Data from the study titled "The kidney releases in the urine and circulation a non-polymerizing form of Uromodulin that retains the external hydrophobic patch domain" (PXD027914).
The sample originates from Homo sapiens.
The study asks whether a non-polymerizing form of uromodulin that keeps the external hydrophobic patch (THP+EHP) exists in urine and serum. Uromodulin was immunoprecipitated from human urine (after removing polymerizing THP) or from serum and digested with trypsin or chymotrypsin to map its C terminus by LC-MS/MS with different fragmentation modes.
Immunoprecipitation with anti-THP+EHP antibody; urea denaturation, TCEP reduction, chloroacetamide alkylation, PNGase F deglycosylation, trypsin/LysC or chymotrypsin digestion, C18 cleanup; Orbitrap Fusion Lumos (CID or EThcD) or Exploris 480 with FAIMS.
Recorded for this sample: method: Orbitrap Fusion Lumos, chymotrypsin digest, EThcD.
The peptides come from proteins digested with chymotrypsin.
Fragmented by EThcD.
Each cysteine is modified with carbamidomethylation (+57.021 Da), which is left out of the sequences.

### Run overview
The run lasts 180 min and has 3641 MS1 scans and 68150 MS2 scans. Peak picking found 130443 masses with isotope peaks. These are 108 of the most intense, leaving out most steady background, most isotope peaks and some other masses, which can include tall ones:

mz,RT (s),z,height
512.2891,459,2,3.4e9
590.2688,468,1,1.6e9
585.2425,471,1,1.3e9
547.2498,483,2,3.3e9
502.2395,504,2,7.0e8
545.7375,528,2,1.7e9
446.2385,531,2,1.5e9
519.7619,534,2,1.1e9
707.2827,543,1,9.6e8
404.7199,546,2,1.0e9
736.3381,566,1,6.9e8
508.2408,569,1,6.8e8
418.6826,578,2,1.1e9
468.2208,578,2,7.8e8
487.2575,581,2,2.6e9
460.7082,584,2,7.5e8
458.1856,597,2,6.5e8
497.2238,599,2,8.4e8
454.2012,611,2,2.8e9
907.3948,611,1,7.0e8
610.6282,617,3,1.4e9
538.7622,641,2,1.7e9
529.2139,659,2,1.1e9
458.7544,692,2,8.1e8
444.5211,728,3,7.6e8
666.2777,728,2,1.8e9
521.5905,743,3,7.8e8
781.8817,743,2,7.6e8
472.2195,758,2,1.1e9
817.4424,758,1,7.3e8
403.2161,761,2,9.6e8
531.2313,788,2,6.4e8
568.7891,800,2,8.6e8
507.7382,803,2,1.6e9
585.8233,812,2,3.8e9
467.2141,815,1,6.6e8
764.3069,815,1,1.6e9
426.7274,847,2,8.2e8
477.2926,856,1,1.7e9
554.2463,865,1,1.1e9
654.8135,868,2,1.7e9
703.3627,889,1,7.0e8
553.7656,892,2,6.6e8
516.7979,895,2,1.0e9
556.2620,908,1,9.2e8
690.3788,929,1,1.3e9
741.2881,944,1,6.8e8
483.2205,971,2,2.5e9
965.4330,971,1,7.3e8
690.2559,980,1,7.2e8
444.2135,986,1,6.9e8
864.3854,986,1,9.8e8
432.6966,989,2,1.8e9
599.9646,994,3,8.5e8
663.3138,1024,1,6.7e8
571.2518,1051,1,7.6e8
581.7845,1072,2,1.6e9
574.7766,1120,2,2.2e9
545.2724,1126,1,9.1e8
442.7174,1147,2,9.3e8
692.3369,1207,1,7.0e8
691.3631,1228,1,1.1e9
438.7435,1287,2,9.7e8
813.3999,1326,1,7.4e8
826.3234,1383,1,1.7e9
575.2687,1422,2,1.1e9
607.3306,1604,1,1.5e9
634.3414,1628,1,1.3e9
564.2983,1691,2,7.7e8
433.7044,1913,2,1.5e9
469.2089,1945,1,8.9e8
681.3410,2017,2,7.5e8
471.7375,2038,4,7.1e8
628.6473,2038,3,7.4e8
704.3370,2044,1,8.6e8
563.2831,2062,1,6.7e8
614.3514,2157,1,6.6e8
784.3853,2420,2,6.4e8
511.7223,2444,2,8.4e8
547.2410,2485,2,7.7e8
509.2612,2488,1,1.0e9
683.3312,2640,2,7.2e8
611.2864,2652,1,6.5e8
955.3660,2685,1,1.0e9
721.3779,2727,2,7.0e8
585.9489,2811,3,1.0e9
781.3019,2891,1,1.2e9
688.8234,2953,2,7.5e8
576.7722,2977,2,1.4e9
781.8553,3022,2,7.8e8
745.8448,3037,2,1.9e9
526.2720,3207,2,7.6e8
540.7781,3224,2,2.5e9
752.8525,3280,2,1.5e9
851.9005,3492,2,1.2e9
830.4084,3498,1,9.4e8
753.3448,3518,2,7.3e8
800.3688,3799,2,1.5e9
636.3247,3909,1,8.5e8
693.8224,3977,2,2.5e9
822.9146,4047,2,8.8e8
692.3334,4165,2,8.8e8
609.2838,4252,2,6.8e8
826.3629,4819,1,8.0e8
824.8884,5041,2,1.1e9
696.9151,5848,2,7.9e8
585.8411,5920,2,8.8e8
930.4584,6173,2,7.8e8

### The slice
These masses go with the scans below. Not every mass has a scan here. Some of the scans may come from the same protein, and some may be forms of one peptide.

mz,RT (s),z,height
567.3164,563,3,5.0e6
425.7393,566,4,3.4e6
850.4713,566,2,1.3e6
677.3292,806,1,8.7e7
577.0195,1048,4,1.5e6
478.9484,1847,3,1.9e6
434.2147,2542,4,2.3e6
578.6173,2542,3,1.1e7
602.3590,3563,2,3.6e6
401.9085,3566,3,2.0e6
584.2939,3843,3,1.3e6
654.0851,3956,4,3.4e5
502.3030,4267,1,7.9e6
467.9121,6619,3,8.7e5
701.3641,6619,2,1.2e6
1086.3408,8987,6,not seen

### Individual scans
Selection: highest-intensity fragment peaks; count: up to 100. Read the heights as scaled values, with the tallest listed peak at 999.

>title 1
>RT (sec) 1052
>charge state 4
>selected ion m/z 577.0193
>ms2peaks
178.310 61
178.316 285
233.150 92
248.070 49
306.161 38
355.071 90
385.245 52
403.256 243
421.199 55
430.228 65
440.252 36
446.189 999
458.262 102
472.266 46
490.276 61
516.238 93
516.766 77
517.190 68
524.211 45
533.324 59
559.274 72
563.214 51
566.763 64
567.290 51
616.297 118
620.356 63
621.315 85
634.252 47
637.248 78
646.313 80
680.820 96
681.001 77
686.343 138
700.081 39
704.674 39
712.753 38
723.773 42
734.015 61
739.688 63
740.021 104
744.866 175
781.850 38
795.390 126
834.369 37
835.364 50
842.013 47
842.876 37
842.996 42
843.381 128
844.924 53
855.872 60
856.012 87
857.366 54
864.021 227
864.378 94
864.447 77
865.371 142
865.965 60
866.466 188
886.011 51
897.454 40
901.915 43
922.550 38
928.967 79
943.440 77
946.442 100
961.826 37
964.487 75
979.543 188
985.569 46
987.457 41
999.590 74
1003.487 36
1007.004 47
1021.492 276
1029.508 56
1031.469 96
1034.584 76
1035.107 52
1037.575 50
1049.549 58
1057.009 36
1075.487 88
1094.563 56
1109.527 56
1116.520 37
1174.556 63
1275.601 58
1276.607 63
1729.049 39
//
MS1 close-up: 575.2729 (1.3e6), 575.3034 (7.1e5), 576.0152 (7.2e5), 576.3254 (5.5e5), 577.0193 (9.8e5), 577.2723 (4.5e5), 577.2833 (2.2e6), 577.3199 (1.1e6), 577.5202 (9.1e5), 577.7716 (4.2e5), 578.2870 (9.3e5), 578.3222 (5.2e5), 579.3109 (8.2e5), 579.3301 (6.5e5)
ID: SCRVTHEGSTVEKTVAPAECS, confident, 99%
From: Immunoglobulin lambda constant 7 (IGLC7, A0M8Q6)
Annotated peaks: 248.070 is b2, 421.199 is c3, 458.262 is TVEK internal, 516.238 is c9(2+), 563.214 is y5, 566.763 is c10(2+), 616.297 is c11(2+), 621.315 is c5, 634.252 is y6, 646.313 is y12(2+), 680.820 is c12(2+), 686.343 is c19(3+), 734.015 is b20(3+), 739.688 is c20(3+), 740.021 is y20(3+), 744.866 is c13(2+), 795.390 is c14(2+), 834.369 is y8, 842.876 is y16-NH3(2+), 843.381 is z16(2+), 844.924 is c15(2+), 901.915 is y17(2+), 928.967 is c17(2+), 943.440 is z18(2+), 946.442 is z9, 964.487 is c18(2+), 1021.492 is z19(2+), 1029.508 is y19(2+), 1031.469 is c9, 1075.487 is z10, 1109.527 is y20(2+), 1174.556 is z11, 1275.601 is z12, 1276.607 is z12+H

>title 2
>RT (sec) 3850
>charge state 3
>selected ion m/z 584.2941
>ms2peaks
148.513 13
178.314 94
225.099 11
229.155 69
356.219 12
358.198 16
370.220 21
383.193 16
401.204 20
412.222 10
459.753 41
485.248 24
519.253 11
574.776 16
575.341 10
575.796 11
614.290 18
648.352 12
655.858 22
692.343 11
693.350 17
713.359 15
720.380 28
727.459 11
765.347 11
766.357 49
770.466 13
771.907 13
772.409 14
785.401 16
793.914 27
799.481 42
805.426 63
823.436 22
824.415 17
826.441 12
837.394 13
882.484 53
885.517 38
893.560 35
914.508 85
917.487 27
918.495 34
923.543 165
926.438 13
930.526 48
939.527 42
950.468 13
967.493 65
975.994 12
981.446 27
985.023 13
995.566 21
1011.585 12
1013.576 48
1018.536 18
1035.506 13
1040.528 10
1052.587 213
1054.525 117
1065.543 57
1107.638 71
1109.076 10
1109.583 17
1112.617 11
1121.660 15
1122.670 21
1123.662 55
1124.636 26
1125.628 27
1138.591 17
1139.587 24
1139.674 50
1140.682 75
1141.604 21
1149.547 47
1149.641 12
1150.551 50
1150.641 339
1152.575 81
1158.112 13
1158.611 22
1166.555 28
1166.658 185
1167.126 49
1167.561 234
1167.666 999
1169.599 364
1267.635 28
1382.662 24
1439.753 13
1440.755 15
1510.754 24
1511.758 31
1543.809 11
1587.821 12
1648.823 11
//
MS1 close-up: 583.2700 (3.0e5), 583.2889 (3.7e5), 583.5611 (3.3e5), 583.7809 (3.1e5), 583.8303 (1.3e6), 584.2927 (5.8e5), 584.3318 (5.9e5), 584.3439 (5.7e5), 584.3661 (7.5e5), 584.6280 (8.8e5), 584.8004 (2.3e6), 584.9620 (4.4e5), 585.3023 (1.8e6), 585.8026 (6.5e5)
ID: SHKDEVIKEVQEFY, fairly confident, 90%
From: CD9 antigen (CD9, P21926)
Annotated peaks: 225.099 is b2, 370.220 is c3, 485.248 is c4, 614.290 is c5, 655.858 is c11(2+), 713.359 is c6, 720.380 is c12(2+), 785.401 is b13(2+), 793.914 is c13(2+), 824.415 is z13(2+), 826.441 is c7, 926.438 is z7, 1040.528 is z8+H, 1138.591 is z9, 1139.587 is z9 iso1, 1267.635 is z10, 1382.662 is z11, 1439.753 is c12, 1440.755 is c12 iso1, 1510.754 is z12, 1511.758 is z12+H, 1648.823 is z13+H

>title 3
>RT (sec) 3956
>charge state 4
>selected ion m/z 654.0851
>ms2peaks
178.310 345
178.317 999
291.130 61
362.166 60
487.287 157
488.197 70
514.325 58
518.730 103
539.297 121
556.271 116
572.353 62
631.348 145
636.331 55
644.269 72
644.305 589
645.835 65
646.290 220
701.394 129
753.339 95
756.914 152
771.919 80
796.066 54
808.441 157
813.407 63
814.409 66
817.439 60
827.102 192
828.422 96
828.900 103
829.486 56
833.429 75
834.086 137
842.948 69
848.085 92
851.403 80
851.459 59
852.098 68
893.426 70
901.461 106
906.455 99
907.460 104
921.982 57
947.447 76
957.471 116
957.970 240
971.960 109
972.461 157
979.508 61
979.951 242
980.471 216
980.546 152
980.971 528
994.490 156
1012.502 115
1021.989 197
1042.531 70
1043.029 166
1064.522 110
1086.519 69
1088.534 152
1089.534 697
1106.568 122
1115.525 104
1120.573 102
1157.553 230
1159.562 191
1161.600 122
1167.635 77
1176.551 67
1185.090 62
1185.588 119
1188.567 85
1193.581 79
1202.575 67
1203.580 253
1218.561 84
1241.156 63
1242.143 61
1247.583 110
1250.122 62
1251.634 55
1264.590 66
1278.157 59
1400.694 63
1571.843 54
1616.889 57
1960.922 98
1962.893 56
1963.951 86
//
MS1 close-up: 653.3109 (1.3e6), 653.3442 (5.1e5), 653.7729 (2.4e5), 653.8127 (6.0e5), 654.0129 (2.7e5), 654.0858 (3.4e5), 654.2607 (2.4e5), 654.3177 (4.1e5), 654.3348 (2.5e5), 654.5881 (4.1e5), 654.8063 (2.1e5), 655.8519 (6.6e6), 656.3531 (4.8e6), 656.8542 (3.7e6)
ID: NLEIDPNAQCVKQEEKEQIKSL, fairly confident, 90%
From: Keratin, type II cuticular Hb3 (KRT83, P78385) (or a close relative), a common contaminant
Annotated peaks: 487.287 is c4, 572.353 is z5, 701.394 is z6, 796.066 is y20(3+), 813.407 is c7, 828.422 is z21(3+), 828.900 is c14(2+), 829.486 is z7, 893.426 is c15(2+), 901.461 is z15(2+), 957.471 is c16(2+), 957.970 is y16-NH3(2+), 1012.502 is c9, 1021.989 is c17(2+), 1064.522 is z18(2+), 1185.090 is y20-NH3(2+), 1185.588 is z20(2+)

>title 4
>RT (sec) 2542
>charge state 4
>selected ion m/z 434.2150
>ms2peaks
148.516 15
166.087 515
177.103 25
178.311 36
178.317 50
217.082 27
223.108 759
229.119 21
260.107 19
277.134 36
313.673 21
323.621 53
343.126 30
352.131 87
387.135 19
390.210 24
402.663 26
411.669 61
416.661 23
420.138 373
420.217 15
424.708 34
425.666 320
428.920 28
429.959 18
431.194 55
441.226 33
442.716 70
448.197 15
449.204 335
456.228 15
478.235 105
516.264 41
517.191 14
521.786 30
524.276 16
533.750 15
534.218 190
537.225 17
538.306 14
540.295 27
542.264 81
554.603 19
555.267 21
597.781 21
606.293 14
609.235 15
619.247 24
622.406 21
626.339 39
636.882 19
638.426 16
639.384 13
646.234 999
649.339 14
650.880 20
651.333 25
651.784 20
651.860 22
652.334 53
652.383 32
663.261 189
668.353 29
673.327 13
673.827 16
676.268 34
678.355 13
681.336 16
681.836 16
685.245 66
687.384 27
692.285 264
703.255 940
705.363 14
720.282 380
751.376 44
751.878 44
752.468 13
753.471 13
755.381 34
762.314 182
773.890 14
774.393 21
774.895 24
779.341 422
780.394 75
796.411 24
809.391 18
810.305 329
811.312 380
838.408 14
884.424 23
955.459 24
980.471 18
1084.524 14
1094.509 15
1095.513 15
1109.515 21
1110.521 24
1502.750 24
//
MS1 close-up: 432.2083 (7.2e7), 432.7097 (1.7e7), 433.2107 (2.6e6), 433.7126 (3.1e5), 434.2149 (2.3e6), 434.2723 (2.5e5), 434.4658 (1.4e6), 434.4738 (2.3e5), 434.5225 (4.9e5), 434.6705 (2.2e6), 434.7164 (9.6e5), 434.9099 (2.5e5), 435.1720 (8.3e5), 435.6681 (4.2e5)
ID: TDRHVEEAQQVVHW, fairly confident, 90%
From: Matrix remodeling-associated protein 8 (MXRA8, Q9BRK3)
Annotated peaks: 217.082 is b2, 313.673 is c5(2+), 390.210 is c3, 429.959 is parent-NH3(4+), 441.226 is y3, 442.716 is c7(2+), 478.235 is c8(2+), 516.264 is c13(3+), 524.276 is z4, 533.750 is b9(2+), 540.295 is y4, 542.264 is c9(2+), 555.267 is z9(2+), 597.781 is b10(2+), 606.293 is c10(2+), 626.339 is c5, 652.334 is z5, 668.353 is y5, 673.327 is z11(2+), 673.827 is z11(2+) iso1, 681.336 is y11(2+), 681.836 is y11(2+) iso1, 705.363 is c12(2+), 751.376 is z12(2+), 751.878 is z12(2+) iso1, 755.381 is c6, 773.890 is c13(2+), 774.393 is c13(2+) iso1, 774.895 is c13(2+) iso2, 780.394 is z6, 796.411 is y6, 884.424 is c7, 955.459 is c8, 980.471 is z8, 1109.515 is z9, 1110.521 is z9+H, 1502.750 is z12+H

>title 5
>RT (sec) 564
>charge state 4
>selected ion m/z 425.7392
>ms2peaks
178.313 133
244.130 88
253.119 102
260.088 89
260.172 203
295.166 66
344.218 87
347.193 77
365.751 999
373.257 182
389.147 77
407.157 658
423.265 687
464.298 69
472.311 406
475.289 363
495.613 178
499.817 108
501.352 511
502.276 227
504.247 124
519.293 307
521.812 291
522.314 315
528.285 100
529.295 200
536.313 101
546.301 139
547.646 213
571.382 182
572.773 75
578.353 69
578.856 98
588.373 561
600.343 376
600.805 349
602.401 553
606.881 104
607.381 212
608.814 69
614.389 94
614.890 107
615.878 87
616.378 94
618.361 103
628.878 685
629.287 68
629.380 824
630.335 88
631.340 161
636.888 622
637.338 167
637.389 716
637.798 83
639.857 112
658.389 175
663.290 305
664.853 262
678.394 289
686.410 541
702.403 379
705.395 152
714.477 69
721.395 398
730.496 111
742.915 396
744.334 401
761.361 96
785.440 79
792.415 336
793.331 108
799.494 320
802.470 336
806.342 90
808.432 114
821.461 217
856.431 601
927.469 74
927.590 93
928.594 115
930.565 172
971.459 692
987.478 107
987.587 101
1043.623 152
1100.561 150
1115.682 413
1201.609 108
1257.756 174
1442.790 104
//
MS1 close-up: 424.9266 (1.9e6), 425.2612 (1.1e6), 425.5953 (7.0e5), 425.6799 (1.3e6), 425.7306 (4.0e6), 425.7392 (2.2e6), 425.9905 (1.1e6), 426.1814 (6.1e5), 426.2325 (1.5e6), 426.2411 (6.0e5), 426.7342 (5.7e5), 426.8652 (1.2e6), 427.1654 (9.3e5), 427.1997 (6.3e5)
ID: NKLKTKDEPQRETL, confident, 99%
From: CD9 antigen (CD9, P21926)
Annotated peaks: 260.172 is c2, 365.751 is c6(2+), 373.257 is c3, 423.265 is c7(2+), 495.613 is c12(3+), 501.352 is c4, 502.276 is z4, 536.313 is c9(2+), 600.343 is c10(2+), 600.805 is z10(2+), 602.401 is c5, 608.814 is y10(2+), 630.335 is z5, 631.340 is z5+H, 664.853 is z11(2+), 678.394 is c11(2+), 721.395 is z12(2+), 730.496 is c6, 742.915 is c12(2+), 785.440 is z13(2+), 856.431 is z7, 971.459 is z8, 987.478 is y8, 1100.561 is z9+H, 1201.609 is z10+H, 1442.790 is z12+H

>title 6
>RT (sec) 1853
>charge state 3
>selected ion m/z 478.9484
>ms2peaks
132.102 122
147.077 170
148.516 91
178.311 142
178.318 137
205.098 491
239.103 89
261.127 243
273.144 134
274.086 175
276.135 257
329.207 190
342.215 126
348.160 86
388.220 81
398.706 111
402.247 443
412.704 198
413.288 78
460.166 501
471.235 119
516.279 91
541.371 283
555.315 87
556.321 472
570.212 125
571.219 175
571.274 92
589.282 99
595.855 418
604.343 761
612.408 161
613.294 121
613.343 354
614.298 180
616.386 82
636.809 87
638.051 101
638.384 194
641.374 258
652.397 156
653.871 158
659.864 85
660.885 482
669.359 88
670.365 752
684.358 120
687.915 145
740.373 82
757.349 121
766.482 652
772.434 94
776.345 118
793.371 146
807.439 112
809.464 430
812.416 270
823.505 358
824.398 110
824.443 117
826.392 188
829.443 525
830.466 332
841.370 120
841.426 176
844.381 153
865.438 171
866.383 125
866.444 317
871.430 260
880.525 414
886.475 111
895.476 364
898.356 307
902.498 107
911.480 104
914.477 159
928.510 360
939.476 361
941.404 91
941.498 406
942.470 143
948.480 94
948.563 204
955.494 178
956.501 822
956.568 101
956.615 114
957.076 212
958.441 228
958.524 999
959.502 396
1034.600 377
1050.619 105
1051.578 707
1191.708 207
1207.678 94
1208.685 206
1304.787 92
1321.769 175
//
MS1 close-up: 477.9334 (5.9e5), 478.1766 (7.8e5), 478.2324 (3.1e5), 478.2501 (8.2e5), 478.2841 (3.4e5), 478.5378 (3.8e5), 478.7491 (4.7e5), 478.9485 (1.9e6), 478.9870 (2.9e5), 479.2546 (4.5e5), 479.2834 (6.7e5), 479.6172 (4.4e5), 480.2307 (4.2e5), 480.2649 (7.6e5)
ID: DLRGPGGGPARRLL, confident, 99%
From: Matrix remodeling-associated protein 8 (MXRA8, Q9BRK3)
Annotated peaks: 132.102 is y1, 402.247 is c3, 541.371 is z4, 555.315 is c5-H, 556.321 is c5, 595.855 is z12(2+), 604.343 is c12(2+), 612.408 is z5, 613.343 is c6, 652.397 is z13(2+), 660.885 is c13(2+), 669.359 is c7-H, 670.365 is c7, 766.482 is z7, 823.505 is z8, 824.443 is c9, 880.525 is z9, 895.476 is c10, 1034.600 is z11, 1050.619 is y11, 1051.578 is c11, 1191.708 is z12+H, 1207.678 is c12, 1304.787 is z13+H

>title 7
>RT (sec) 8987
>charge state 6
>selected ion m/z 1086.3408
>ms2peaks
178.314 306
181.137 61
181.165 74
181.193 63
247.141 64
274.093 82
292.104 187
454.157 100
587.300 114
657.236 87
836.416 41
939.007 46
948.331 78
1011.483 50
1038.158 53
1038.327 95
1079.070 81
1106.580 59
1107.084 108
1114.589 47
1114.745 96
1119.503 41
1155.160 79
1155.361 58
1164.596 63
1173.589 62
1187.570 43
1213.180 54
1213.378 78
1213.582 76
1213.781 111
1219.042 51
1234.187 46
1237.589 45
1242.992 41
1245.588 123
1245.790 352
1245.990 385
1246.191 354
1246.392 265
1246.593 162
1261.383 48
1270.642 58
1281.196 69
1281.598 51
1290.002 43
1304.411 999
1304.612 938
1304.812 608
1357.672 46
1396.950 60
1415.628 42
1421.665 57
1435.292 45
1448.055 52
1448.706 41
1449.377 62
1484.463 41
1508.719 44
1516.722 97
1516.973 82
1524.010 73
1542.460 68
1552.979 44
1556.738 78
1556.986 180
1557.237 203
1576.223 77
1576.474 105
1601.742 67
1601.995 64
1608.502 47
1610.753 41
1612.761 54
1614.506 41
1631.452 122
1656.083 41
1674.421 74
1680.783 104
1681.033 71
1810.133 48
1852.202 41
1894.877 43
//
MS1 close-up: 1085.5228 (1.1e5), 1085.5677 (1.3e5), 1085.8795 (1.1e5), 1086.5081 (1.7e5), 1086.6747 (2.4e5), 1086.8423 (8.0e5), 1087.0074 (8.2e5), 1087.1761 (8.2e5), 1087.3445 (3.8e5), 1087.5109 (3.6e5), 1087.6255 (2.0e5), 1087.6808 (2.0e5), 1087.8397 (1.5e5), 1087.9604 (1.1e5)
ID: unidentified

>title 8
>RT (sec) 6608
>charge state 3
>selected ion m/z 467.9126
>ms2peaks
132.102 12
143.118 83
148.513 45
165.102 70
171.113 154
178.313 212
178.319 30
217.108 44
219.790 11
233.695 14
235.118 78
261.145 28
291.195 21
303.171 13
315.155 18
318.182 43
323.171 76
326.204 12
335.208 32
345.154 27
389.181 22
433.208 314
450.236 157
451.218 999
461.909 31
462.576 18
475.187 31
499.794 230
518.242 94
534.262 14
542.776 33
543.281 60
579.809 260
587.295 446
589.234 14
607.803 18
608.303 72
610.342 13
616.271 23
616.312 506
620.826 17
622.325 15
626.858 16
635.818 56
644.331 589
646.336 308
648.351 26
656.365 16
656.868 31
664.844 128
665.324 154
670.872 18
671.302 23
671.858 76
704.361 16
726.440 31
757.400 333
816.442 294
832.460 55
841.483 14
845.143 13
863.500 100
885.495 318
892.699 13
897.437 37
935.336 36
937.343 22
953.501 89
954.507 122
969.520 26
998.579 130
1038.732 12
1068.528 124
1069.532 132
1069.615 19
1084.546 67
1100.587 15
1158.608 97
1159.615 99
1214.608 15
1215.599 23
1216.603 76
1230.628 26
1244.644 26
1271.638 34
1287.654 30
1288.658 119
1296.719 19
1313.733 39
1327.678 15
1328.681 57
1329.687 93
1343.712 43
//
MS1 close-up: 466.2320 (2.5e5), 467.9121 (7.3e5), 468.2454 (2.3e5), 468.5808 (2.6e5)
ID: GIFDHLGKLCEL, confident, 99%
From: Leucine-rich repeat-containing protein 15 (LRRC15, Q8TF66)
Annotated peaks: 132.102 is y1, 143.118 is a2, 171.113 is b2, 261.145 is y2, 318.182 is b3, 323.171 is y5-NH3(2+), 335.208 is c3, 433.208 is b4, 450.236 is c4, 461.909 is parent-H2O(3+), 499.794 is c9(2+), 518.242 is z4, 534.262 is y4, 542.776 is y9(2+), 579.809 is c10(2+), 587.295 is c5, 607.803 is y10-NH3(2+), 608.303 is z10(2+), 616.312 is y10(2+), 635.818 is b11(2+), 644.331 is c11(2+), 646.336 is z5, 664.844 is z11(2+), 757.400 is c7, 816.442 is z7, 832.460 is y7, 885.495 is c8, 953.501 is z8, 954.507 is z8+H, 969.520 is y8, 998.579 is c9, 1068.528 is z9, 1069.532 is z9+H, 1084.546 is y9, 1158.608 is c10, 1159.615 is c10 iso1, 1215.599 is z10, 1216.603 is z10+H, 1287.654 is c11, 1327.678 is y11-NH3, 1328.681 is z11, 1329.687 is z11+H

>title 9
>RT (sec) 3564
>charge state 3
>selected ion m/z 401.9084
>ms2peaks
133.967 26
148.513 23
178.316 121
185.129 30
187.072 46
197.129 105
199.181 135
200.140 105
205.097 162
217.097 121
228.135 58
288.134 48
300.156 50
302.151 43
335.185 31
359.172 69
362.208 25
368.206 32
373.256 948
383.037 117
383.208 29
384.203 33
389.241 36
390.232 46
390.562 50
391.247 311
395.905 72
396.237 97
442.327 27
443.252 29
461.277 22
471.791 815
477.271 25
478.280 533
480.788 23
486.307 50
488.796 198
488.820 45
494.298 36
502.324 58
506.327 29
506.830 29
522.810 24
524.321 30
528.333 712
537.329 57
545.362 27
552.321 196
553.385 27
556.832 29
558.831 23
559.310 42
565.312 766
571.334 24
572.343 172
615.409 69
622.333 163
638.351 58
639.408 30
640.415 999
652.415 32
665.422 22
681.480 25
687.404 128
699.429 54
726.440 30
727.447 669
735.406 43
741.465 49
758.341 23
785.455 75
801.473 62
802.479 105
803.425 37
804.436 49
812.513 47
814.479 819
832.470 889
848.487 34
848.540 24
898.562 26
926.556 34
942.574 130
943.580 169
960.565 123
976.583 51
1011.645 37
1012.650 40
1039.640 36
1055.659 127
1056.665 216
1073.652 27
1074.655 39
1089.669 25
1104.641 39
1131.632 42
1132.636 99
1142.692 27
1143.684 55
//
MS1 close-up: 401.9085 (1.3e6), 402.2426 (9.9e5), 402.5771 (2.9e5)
ID: NIKLPGSSKIF, confident, 99%
From: Fibrinogen alpha chain (FGA, P02671)
Annotated peaks: 200.140 is a2, 228.135 is b2, 368.206 is y7(2+), 373.256 is c3, 391.247 is z3, 395.905 is parent-H2O(3+), 396.237 is parent-NH3(3+), 471.791 is c9(2+), 477.271 is y4-NH3, 478.280 is z4, 480.788 is z9(2+), 488.796 is y9(2+), 494.298 is y4, 528.333 is c10(2+), 537.329 is z10(2+), 565.312 is z5, 622.333 is z6, 638.351 is y6, 639.408 is c6-H, 640.415 is c6, 726.440 is c7-H, 727.447 is c7, 735.406 is y7, 814.479 is c8, 832.470 is z8, 848.487 is y8, 942.574 is c9, 960.565 is z9, 976.583 is y9, 1055.659 is c10, 1073.652 is z10, 1074.655 is z10+H, 1089.669 is y10

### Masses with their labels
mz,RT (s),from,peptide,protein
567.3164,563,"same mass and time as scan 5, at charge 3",NKLKTKDEPQRETL,CD9
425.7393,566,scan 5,NKLKTKDEPQRETL,CD9
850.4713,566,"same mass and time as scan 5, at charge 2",NKLKTKDEPQRETL,CD9
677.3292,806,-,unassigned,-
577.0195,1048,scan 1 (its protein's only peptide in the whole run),SCRVTHEGSTVEKTVAPAECS,IGLC7 (rests on one peptide)
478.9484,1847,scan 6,DLRGPGGGPARRLL,MXRA8
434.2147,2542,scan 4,TDRHVEEAQQVVHW,MXRA8
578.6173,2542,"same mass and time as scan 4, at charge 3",TDRHVEEAQQVVHW,MXRA8
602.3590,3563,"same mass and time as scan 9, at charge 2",NIKLPGSSKIF,FGA
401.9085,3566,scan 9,NIKLPGSSKIF,FGA
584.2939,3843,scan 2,SHKDEVIKEVQEFY,CD9
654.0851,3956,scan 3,NLEIDPNAQCVKQEEKEQIKSL,"KRT83 (or a close relative), a contaminant"
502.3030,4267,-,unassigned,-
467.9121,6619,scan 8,GIFDHLGKLCEL,LRRC15
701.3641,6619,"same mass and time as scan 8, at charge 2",GIFDHLGKLCEL,LRRC15
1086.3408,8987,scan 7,unassigned,-

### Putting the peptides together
- Scans 2 and 5: 2 peptides of CD9 antigen (CD9, P21926). These scans cover residues 112-125 and 130-143 of its 228 residues.
- Scans 4 and 6: 2 peptides of Matrix remodeling-associated protein 8 (MXRA8, Q9BRK3). These scans cover residues 76-89 and 194-207 of its 442 residues.